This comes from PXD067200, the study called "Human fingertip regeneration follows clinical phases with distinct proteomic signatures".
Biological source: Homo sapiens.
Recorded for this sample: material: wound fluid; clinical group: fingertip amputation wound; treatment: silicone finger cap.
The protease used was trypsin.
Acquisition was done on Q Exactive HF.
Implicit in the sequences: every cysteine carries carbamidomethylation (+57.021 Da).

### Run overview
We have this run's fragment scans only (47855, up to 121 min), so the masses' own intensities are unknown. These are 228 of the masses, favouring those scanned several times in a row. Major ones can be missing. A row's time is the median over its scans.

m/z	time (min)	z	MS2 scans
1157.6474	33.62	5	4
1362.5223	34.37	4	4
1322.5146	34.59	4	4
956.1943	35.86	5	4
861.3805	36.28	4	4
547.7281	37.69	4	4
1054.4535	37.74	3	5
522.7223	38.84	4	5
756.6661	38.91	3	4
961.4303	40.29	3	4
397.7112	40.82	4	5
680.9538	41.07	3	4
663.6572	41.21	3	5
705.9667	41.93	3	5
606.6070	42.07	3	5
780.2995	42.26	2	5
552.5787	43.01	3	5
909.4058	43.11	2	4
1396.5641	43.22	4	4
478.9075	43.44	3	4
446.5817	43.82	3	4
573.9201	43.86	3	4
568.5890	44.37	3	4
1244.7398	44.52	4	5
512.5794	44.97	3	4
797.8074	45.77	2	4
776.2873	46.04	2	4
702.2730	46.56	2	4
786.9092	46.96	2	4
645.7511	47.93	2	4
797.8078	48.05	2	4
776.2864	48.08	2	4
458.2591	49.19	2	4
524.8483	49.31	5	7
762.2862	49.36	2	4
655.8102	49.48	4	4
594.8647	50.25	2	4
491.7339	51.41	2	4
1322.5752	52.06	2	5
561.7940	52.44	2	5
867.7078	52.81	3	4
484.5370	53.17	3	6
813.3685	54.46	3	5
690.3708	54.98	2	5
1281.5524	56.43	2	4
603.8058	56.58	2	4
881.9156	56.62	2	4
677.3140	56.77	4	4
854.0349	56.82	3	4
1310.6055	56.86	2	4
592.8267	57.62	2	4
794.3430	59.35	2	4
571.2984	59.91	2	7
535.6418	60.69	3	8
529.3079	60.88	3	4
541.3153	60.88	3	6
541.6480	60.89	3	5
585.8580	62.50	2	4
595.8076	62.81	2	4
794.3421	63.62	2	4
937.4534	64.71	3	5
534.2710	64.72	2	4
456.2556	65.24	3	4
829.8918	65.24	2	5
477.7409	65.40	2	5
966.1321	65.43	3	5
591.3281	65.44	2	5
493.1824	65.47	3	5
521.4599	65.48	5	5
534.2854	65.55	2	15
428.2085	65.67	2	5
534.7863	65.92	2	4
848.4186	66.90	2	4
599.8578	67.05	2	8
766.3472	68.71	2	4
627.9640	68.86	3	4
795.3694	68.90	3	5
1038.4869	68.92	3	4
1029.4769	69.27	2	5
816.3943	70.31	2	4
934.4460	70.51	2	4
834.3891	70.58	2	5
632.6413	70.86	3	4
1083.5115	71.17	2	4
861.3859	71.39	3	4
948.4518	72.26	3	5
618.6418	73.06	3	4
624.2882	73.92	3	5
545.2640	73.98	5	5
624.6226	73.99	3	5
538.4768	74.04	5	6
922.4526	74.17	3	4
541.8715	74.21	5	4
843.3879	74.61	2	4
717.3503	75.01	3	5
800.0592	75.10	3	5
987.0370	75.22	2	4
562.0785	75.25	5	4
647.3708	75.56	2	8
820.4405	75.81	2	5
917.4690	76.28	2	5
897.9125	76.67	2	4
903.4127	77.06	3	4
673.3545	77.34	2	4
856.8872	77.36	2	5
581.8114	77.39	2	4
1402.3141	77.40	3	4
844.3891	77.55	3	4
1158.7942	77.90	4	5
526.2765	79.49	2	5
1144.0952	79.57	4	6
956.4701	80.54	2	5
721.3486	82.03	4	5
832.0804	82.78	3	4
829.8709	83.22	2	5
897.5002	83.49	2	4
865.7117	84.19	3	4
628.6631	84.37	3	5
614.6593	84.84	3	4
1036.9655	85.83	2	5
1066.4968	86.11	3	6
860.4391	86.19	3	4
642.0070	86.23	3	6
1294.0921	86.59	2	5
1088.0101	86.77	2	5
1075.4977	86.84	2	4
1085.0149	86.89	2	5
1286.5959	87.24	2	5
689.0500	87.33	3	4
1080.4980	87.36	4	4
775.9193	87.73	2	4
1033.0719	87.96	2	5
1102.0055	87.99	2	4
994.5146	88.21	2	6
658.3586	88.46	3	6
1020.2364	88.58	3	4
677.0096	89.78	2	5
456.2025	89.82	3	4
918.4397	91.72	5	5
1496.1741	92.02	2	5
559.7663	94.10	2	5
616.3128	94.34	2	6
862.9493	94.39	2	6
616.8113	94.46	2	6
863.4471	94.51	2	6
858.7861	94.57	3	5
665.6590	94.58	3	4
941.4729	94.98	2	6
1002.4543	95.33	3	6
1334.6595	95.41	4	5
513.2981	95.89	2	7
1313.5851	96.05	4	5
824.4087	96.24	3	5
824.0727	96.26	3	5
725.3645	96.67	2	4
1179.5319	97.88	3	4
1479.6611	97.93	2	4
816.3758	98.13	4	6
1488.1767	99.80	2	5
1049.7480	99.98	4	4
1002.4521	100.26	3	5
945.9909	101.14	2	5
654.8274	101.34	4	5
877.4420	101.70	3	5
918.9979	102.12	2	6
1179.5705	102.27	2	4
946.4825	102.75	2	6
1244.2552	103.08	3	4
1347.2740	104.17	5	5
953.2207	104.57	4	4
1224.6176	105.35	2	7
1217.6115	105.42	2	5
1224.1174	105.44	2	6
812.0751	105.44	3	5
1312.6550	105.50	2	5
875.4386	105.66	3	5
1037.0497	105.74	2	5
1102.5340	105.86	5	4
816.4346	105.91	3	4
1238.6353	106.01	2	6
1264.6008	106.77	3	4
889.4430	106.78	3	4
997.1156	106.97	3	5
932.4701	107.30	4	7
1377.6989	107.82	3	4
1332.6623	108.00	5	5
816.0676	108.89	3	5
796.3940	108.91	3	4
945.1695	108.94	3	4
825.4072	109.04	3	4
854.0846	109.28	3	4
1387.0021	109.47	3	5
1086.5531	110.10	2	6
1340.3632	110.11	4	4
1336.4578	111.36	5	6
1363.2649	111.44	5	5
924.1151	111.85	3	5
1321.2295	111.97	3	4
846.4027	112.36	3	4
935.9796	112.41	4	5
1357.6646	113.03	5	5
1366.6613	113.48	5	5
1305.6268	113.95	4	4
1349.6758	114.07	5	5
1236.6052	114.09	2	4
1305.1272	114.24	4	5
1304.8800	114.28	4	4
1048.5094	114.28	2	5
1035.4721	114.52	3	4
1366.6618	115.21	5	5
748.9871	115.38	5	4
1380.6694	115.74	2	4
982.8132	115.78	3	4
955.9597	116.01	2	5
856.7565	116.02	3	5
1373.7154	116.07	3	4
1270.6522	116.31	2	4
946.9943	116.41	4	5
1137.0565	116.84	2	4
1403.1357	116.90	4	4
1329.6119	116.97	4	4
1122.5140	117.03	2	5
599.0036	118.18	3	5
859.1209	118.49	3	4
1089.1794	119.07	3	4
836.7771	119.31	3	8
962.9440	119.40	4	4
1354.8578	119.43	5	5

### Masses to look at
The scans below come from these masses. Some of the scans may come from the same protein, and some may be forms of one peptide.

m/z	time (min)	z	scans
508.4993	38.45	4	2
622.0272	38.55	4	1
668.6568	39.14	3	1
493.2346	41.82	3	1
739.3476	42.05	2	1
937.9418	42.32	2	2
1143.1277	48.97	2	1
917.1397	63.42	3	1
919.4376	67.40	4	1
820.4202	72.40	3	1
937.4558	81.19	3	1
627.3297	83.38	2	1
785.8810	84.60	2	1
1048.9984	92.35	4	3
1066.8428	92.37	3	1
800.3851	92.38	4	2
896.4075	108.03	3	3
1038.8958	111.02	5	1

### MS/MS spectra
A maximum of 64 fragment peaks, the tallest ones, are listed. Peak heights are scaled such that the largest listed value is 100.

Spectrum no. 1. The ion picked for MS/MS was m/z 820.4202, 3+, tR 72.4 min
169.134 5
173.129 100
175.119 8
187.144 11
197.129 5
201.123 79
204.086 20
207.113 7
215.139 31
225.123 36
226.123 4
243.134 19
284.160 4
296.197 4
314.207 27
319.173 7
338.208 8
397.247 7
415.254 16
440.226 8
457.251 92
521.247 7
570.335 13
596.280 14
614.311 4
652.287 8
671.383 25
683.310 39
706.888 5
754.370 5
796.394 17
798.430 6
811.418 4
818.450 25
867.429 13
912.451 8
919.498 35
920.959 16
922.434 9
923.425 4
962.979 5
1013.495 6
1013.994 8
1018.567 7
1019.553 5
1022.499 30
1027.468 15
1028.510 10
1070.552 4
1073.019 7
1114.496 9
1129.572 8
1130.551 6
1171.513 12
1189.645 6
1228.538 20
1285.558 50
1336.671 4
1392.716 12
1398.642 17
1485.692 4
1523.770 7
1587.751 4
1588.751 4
Peak assignments:
175.119: y1 +R
314.207: b3 +LVT
1018.567: b9
1523.770: b13
683.310: y10-NH3²⁺
296.197: b3-H2O
Likeliest peptide: LVTSM[Oxidation]TKQLGDFWTRMEELR as its M+2 isotope, probability 0.20; LVTSMTKQLGDFWTRM[Oxidation]EELR as its M+2 isotope, probability 0.05
These differ only in where the modification sits.
Source protein: Laminin subunit beta-3 (LAMB3, Q13751), if the peptide is right

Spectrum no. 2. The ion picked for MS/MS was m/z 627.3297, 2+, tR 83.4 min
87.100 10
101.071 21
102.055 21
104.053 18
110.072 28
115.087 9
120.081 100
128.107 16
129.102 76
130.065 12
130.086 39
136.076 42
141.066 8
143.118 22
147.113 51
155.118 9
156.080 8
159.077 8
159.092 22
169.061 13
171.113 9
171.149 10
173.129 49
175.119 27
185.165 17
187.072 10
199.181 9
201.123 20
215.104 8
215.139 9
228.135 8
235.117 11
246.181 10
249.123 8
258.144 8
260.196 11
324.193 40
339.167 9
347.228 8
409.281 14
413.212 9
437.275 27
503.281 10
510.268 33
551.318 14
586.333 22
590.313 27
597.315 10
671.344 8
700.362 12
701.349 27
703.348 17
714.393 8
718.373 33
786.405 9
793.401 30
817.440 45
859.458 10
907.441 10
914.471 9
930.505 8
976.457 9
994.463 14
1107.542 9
Peak assignments:
147.113: y1 +K
260.196: y2 +L
347.228: y3 +S
551.318: y5 +GF
994.463: b8
1107.542: b9 +L
129.102: y1-H2O
130.086: y1-NH3
976.457: b8-H2O
102.055: Imm-E
120.081: Imm-F
Likeliest peptide: [Acetyl]-FRIEDGFSLK, probability 0.30
Source protein: Antithrombin-III (SERPINC1, P01008), if the peptide is right

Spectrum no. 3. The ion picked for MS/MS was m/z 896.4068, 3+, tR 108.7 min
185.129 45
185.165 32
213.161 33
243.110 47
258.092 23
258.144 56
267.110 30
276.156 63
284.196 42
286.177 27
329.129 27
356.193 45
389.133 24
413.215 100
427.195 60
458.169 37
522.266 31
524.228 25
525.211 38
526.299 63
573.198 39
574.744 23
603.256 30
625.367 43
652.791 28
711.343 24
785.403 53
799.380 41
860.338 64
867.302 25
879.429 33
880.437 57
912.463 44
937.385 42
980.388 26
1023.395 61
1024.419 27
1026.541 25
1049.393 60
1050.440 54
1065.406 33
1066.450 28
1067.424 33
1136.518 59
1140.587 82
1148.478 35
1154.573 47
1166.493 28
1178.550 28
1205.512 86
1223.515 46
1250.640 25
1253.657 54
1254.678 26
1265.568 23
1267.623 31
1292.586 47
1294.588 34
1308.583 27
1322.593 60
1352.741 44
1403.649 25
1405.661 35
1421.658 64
Peak assignments:
276.156: y2 +EK
1205.512: b22²⁺
258.144: y2-H2O
1148.478: b21-NH3²⁺
Likeliest peptide: DISIGGQCVCNGHAEVCNINNPEK as its M+2 isotope, probability 0.30
Source protein: Laminin subunit alpha-3 (LAMA3, Q16787), if the peptide is right

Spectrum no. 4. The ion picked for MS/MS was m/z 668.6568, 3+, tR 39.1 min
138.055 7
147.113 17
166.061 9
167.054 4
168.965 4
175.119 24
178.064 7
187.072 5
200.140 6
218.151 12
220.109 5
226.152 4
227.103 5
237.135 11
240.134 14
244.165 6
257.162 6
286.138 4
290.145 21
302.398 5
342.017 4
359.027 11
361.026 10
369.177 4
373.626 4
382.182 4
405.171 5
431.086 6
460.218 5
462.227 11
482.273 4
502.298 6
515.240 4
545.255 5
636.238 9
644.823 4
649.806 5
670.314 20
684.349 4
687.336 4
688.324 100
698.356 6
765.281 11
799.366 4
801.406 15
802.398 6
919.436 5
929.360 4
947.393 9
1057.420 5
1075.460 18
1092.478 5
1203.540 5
Peak assignments:
175.119: y1 +R
290.145: y2 +N[Deamidated]
462.227: y4 +AT
688.324: y6 +PE
801.406: y7 +I
200.140: b2 +KA
545.255: b5 +TED
947.393: b9
1075.460: b10 +Q
1203.540: b11 +K
670.314: y6-H2O
649.806: b12-H2O²⁺
187.072: internal-EG
227.103: internal-PE
257.162: internal-QK
Likeliest peptide: KATEDEGSEQKIPEATN[Deamidated]R, probability 0.99
Source protein: Antithrombin-III (SERPINC1, P01008)

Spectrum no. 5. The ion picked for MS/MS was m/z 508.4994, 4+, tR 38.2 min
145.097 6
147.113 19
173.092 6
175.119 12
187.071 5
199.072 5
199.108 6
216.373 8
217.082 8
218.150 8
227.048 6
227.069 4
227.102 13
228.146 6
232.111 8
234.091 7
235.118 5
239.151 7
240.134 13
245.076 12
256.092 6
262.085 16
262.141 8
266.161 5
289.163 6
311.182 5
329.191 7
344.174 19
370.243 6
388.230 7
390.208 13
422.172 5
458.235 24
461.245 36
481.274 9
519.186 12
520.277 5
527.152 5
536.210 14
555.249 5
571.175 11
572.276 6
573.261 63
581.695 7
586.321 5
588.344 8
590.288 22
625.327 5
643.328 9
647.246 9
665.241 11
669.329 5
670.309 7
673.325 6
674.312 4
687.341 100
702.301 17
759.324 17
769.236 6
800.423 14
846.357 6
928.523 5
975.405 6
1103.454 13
Peak assignments:
175.119: y1 +R
289.163: y2 +N
390.208: y3 +T
461.245: y4 +A
590.288: y5 +E
687.341: y6 +P
344.174: y6²⁺
800.423: y7 +I
928.523: y8 +K
573.261: b5
702.301: b6 +E
759.324: b7 +G
846.357: b8 +S
975.405: b9 +E
1103.454: b10 +Q
572.276: y5-H2O
669.329: y6-H2O
670.309: y6-NH3
520.277: y9-NH3²⁺
555.249: b5-H2O
145.097: internal-AT-CO
173.092: internal-AT
187.071: internal-EG
199.072: internal-SE-H2O
199.108: internal-PE-CO
217.082: internal-SE
227.069: internal-ED-H2O
227.102: internal-PE
245.076: internal-ED
370.243: internal-QKI
Likeliest peptide: [Formyl]-KATEDEGSEQKIPEATNR, probability 0.65; KAT[Formyl]EDEGSEQKIPEATNR, probability 0.20
These differ only in where the modification sits.
Source protein: Antithrombin-III (SERPINC1, P01008)

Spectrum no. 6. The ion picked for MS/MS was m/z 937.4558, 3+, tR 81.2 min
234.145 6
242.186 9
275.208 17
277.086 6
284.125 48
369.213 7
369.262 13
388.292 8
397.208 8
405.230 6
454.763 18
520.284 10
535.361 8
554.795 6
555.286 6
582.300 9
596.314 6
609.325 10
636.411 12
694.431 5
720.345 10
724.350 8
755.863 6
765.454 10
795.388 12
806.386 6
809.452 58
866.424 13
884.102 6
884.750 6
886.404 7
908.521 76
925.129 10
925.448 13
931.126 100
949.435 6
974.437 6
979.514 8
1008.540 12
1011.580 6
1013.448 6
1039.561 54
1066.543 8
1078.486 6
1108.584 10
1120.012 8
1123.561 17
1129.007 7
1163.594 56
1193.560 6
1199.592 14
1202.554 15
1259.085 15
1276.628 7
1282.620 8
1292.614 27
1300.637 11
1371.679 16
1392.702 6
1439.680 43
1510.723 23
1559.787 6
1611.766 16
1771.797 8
Peak assignments: none
Likeliest peptide: not identified

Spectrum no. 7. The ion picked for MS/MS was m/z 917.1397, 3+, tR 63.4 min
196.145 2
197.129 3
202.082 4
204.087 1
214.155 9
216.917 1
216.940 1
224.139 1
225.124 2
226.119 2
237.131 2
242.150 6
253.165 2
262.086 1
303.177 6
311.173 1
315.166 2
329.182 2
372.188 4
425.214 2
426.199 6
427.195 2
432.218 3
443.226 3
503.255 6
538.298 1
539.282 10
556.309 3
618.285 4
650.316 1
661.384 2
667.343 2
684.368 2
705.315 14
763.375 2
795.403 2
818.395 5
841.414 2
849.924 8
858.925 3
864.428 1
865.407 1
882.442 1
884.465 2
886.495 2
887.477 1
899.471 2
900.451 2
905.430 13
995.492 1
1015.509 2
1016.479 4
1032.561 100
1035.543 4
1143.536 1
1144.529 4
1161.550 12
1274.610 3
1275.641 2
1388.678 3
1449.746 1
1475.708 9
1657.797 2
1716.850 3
Peak assignments: none
Likeliest peptide: no confident match

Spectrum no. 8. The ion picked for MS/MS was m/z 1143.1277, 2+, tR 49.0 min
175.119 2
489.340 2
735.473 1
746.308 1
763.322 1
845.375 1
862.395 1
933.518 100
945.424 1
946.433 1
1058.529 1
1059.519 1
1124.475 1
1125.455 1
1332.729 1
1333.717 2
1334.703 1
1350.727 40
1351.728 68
Peak assignments: none
Likeliest peptide: no peptide assigned

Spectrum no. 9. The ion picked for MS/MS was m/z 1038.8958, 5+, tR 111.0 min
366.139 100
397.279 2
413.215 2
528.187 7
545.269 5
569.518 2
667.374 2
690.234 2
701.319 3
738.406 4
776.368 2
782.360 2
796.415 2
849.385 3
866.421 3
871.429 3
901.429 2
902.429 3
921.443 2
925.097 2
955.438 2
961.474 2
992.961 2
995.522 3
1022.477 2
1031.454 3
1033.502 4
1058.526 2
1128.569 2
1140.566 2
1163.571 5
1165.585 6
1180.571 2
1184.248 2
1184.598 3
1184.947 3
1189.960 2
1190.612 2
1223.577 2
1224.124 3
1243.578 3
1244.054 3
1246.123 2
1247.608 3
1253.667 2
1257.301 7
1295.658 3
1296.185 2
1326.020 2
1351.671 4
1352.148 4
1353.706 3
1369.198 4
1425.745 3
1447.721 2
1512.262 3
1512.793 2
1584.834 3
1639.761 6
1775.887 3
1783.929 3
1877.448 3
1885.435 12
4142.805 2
Peak assignments: none
Likeliest peptide: none found

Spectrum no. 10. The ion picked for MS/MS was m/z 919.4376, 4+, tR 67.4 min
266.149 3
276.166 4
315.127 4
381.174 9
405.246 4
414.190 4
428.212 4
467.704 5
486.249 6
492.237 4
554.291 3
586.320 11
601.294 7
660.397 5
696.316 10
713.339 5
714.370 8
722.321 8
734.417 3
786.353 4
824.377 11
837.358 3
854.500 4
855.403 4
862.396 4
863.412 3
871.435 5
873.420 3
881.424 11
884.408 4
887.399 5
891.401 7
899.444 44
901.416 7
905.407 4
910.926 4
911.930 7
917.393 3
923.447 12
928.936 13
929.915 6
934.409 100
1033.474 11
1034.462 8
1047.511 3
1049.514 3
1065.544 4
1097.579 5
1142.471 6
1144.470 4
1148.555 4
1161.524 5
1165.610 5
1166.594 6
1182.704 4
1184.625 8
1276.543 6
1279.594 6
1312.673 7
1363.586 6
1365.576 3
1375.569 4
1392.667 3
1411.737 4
Peak assignments:
492.237: y4
722.321: y6 +TE
837.358: y7 +D
934.409: y8 +P
467.704: y8²⁺
1033.474: y9 +V
1161.524: y10 +Q
1276.543: y11 +D
1363.586: y12 +S
1047.511: b10
873.420: b16²⁺
881.424: b25³⁺
Likeliest peptide: TLNPEHLGQGGVQREEVPAADLSDQVPDTES[Formyl]ETK, probability 0.20; TLNPEHLGQGGVQREEVPAADLSDQVPDTESET[Formyl]K, probability 0.10
These differ only in where the modification sits.
Source protein: Complement C3 (C3, Q2UVX4, Bos taurus), a common contaminant, if the peptide is right

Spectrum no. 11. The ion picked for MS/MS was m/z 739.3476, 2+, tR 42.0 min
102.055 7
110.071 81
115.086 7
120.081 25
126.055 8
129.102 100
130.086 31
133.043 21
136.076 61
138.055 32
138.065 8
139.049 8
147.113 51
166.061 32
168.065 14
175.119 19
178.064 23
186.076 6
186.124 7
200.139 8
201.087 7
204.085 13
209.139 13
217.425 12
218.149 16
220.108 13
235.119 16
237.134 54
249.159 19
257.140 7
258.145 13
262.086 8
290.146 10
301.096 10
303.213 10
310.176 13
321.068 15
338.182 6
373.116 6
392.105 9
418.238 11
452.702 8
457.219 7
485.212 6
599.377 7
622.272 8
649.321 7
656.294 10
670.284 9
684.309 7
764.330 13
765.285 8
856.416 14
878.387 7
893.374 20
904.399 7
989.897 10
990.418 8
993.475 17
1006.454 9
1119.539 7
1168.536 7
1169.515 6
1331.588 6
Peak assignments:
147.113: y1 +K
310.176: y2 +Y
656.294: y5 +MSQ
856.416: y7 +SI
993.475: y8 +H
201.087: b2 +AE
485.212: b4 +FH
622.272: b5 +H
1168.536: b10
1331.588: b11 +Y
129.102: y1-H2O
130.086: y1-NH3
457.219: a4
338.182: internal-HSI
102.055: Imm-E
110.071: Imm-H
120.081: Imm-F
136.076: Imm-Y
Likeliest peptide: AEFHHSIMSQYK, probability 0.99
Source protein: Desmoglein-1 (DSG1, Q02413)

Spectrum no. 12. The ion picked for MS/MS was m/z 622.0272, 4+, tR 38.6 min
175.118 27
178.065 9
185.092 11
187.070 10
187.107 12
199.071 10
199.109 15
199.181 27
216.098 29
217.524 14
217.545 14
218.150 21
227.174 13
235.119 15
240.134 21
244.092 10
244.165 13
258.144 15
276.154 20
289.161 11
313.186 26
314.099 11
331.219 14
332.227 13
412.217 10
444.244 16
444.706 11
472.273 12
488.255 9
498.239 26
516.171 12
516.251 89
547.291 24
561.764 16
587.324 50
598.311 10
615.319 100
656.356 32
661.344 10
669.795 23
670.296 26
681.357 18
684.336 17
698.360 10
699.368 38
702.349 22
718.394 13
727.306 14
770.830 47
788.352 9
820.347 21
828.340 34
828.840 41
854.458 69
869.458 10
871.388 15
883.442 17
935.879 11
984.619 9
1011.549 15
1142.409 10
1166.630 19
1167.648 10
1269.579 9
Peak assignments:
175.118: y1 +R
331.219: y2 +R
547.291: y4 +SE
444.706: y7²⁺ +PED
561.764: y9²⁺ +AY
669.795: y11²⁺ +SE
727.306: y12²⁺ +D
770.830: y13²⁺ +S
828.340: y14²⁺ +D
935.879: y16²⁺ +SQ
516.251: b5
615.319: b6 +V
702.349: b7 +S
871.388: y7-NH3
498.239: b5-H2O
684.336: b7-H2O
488.255: a5
587.324: a6
670.296: y11²⁺ 13C
828.840: y14²⁺ 13C
Likeliest peptide: RQGSSVSQDSDSEAYPEDSERR, probability 0.99
Source protein: Filaggrin (FLG, P20930)

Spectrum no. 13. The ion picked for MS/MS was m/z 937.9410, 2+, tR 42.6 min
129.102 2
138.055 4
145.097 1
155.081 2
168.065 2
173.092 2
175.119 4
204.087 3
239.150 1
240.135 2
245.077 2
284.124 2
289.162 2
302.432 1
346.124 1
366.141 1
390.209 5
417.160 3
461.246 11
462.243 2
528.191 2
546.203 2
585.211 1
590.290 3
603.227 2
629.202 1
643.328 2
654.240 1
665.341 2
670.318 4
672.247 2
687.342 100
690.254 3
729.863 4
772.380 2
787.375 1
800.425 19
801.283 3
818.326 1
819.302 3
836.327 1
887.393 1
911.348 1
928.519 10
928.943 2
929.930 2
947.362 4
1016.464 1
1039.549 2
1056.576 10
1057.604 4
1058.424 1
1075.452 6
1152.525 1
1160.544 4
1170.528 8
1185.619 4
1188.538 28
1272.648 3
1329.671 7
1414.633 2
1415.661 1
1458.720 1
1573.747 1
Peak assignments:
175.119: y1 +R
289.162: y2 +N
390.209: y3 +T
461.246: y4 +A
590.290: y5 +E
687.342: y6 +P
800.425: y7 +I
928.519: y8 +K
1056.576: y9 +Q
1185.619: y10 +E
1272.648: y11 +S
1329.671: y12 +G
665.341: y12²⁺
1458.720: y13 +E
729.863: y13²⁺
1573.747: y14 +D
787.375: y14²⁺
173.092: b2 +AT
417.160: b4 +ED
546.203: b5 +E
603.227: b6 +G
690.254: b7 +S
819.302: b8 +E
947.362: b9 +Q
1075.452: b10 +K
1188.538: b11 +I
1414.633: b13 +PE
670.318: y6-NH3
1039.549: y9-NH3
155.081: b2-H2O
284.124: b3-H2O
528.191: b5-H2O
585.211: b6-H2O
672.247: b7-H2O
801.283: b8-H2O
1058.424: b10-NH3
1170.528: b11-H2O
145.097: a2
1160.544: a11
928.943: p-H2O²⁺
245.077: internal-ED
346.124: internal-TED
Likeliest peptide: ATEDEGSEQKIPEATNR, probability 0.99
Source protein: Antithrombin-III (SERPINC1, P01008)

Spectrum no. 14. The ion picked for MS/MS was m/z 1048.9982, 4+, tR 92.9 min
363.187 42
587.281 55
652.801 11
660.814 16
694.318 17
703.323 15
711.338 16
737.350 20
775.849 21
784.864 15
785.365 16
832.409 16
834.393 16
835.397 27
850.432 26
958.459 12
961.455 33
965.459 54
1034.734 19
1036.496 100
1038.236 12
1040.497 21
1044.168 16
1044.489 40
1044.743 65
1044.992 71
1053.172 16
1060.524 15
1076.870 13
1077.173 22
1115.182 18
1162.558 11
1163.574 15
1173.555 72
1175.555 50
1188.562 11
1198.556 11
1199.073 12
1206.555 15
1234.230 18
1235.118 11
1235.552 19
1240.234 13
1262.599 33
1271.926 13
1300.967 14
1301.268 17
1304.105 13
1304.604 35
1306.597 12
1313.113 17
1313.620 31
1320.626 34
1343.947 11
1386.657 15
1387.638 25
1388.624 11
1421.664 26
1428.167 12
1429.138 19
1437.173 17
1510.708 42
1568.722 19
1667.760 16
Peak assignments: none
Likeliest peptide: unassigned

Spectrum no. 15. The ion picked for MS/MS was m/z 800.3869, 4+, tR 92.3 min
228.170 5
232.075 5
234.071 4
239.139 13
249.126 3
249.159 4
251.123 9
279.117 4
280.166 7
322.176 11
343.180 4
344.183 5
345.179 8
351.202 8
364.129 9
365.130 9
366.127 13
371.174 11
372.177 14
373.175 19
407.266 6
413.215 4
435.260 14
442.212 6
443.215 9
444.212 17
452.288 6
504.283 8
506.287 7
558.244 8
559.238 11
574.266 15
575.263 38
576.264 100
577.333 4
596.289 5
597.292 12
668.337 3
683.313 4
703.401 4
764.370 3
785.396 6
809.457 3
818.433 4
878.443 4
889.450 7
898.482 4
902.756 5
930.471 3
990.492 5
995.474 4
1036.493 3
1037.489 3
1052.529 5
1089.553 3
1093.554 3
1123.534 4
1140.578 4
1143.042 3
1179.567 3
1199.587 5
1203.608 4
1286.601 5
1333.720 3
Peak assignments:
703.401: y6
818.433: y7 +D
889.450: y8 +A
1052.529: y9 +Y
1199.587: y10 +F
1286.601: y11 +S
902.756: y23³⁺
995.474: y25³⁺ +MF
Likeliest peptide: TLMFGSYLDDEK[Trimethyl]NWGLSFYADKPETTK, probability 0.30
Source protein: Alpha-1-acid glycoprotein 2 (ORM2, P19652), if the peptide is right

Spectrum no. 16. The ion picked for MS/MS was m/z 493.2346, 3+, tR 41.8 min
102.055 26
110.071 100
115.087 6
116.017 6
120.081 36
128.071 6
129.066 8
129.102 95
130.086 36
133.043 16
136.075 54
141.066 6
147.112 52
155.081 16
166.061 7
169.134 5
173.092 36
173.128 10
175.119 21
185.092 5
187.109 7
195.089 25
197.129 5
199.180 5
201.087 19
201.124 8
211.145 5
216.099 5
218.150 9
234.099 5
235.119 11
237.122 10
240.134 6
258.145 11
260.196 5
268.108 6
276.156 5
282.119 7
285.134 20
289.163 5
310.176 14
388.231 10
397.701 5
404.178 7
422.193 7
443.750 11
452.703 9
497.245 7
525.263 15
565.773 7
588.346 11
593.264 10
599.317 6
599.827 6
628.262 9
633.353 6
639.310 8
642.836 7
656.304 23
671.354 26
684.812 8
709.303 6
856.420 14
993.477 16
The same neutral mass as scan 11, in a different charge state and at about the same time. Shared peaks include scan 11's b2, y1, y2, y5, y7 and y8.
Peak assignments:
147.112: y1 +K
310.176: y2 +Y
525.263: y4 +SQ
656.304: y5 +M
856.420: y7 +SI
993.477: y8 +H
497.245: y8²⁺
565.773: y9²⁺ +H
639.310: y10²⁺ +F
201.087: b2 +AE
709.303: b6
129.102: y1-H2O
130.086: y1-NH3
173.092: a2
173.128: internal-SI-CO
201.124: internal-SI
216.099: internal-SQ
285.134: internal-FH
422.193: internal-FHH
102.055: Imm-E
110.071: Imm-H
120.081: Imm-F
136.075: Imm-Y
Likeliest peptide: AEFHHSIMSQYK, probability 0.99
Source protein: Desmoglein-1 (DSG1, Q02413)

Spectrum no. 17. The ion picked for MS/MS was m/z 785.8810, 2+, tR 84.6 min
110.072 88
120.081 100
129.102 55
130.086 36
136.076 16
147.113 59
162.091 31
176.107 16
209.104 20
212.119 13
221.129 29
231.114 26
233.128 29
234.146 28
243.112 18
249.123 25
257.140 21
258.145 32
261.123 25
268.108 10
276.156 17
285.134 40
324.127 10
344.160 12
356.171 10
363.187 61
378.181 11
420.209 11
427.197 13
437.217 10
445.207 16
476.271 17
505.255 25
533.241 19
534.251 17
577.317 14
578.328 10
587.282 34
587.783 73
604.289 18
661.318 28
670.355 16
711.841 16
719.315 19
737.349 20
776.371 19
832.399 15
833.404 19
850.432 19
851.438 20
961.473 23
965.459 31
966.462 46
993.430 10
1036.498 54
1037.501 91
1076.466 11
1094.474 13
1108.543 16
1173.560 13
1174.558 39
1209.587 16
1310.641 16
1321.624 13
Peak assignments:
147.113: y1 +K
234.146: y2 +S
420.209: y4 +AD
670.355: y6 +HL
961.473: y8 +YQ
1108.543: y9 +F
1209.587: y10 +T
1310.641: y11 +T
261.123: b2 +[Acetyl]-FA
129.102: y1-H2O
130.086: y1-NH3
243.112: b2-H2O
344.160: b3-H2O
445.207: b4-H2O
162.091: a1
233.128: a2
437.217: internal-HLAD
110.072: Imm-H
120.081: Imm-F
136.076: Imm-Y
Likeliest peptide: [Acetyl]-FATTFYQHLADSK, probability 0.85
Source protein: Antithrombin-III (SERPINC1, P01008)

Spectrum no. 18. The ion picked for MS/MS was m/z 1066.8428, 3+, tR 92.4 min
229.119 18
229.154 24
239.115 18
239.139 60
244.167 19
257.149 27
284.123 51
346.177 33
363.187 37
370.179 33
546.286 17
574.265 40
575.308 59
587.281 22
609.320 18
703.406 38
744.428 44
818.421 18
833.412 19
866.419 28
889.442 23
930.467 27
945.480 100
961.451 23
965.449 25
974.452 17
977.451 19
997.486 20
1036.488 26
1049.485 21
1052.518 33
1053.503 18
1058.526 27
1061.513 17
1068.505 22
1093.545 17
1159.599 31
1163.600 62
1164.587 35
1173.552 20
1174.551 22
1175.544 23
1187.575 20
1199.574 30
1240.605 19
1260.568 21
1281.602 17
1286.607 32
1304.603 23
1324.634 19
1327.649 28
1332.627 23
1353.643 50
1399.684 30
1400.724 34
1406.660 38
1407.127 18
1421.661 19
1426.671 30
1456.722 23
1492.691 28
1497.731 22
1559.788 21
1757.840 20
Peak assignments:
575.308: y5
703.406: y6 +K
818.421: y7 +D
889.442: y8 +A
1052.518: y9 +Y
1199.574: y10 +F
1286.607: y11 +S
1399.684: y12 +L
1456.722: y13 +G
1281.602: y21²⁺
1353.643: y23²⁺ +GS
1492.691: y25²⁺ +MF
346.177: b3 +TLM
Likeliest peptide: TLMFGSYLDDEK[Acetyl]NWGLSFYADKPETTK, probability 0.20; [Acetyl]-TLMFGSYLDDEKNWGLSFYADKPETTK, probability 0.20
These differ only in where the modification sits.
Source protein: Alpha-1-acid glycoprotein 2 (ORM2, P19652), if the peptide is right

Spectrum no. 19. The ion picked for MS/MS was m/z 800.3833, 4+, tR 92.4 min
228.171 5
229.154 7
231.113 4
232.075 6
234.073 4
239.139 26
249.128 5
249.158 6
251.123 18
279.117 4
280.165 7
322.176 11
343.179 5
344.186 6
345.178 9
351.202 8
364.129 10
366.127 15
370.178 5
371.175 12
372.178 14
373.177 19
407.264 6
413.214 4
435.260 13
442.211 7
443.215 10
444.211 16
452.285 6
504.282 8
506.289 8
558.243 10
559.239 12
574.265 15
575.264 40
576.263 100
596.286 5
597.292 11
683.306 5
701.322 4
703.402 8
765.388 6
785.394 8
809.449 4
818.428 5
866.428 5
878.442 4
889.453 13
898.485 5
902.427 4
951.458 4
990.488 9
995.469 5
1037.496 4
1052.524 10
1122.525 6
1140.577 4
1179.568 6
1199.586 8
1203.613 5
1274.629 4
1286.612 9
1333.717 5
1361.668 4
Peak assignments:
703.402: y6
818.428: y7 +D
889.453: y8 +A
1052.524: y9 +Y
1199.586: y10 +F
1286.612: y11 +S
1122.525: y19²⁺
231.113: y4-NH3²⁺
239.139: b2-H2O
370.178: b3-H2O
574.265: b5-H2O
229.154: a2
Likeliest peptide: [Acetyl]-TLMFGSYLDDEKNWGLSFYADKPETTK, probability 0.40
Source protein: Alpha-1-acid glycoprotein 2 (ORM2, P19652), if the peptide is right

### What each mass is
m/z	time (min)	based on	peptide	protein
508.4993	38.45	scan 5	[Formyl]-KATEDEGSEQKIPEATNR (site uncertain)	SERPINC1
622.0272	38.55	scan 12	RQGSSVSQDSDSEAYPEDSERR	FLG
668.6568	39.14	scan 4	KATEDEGSEQKIPEATN[Deamidated]R	SERPINC1
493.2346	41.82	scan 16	AEFHHSIMSQYK	DSG1
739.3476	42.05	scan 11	AEFHHSIMSQYK	DSG1
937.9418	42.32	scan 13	ATEDEGSEQKIPEATNR	SERPINC1
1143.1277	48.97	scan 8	unlabelled	-
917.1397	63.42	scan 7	unlabelled	-
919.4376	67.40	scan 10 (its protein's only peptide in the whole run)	TLNPEHLGQGGVQREEVPAADLSDQVPDTES[Formyl]ETK (only a guess)	C3 of Bos taurus, a contaminant, if the peptide is right (rests on one peptide)
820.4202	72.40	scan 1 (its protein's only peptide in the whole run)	LVTSM[Oxidation]TKQLGDFWTRMEELR as its M+2 isotope (only a guess)	LAMB3, if the peptide is right (rests on one peptide)
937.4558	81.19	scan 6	unlabelled	-
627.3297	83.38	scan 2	[Acetyl]-FRIEDGFSLK (only a guess)	SERPINC1, if the peptide is right
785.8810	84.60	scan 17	[Acetyl]-FATTFYQHLADSK	SERPINC1
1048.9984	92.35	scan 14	unlabelled	-
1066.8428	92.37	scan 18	TLMFGSYLDDEK[Acetyl]NWGLSFYADKPETTK (only a guess)	ORM2, if the peptide is right
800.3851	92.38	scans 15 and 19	[Acetyl]-TLMFGSYLDDEKNWGLSFYADKPETTK (only a guess)	ORM2, if the peptide is right
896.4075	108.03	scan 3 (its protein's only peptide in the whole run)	DISIGGQCVCNGHAEVCNINNPEK as its M+2 isotope (only a guess)	LAMA3, if the peptide is right (rests on one peptide)
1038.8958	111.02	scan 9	unlabelled	-

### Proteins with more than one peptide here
- Scans 4, 5, 13 and 17: 3 peptides of Antithrombin-III (SERPINC1, P01008). These scans cover residues 61-78 and 90-102 of its 464 residues. Scan 2 may belong here too.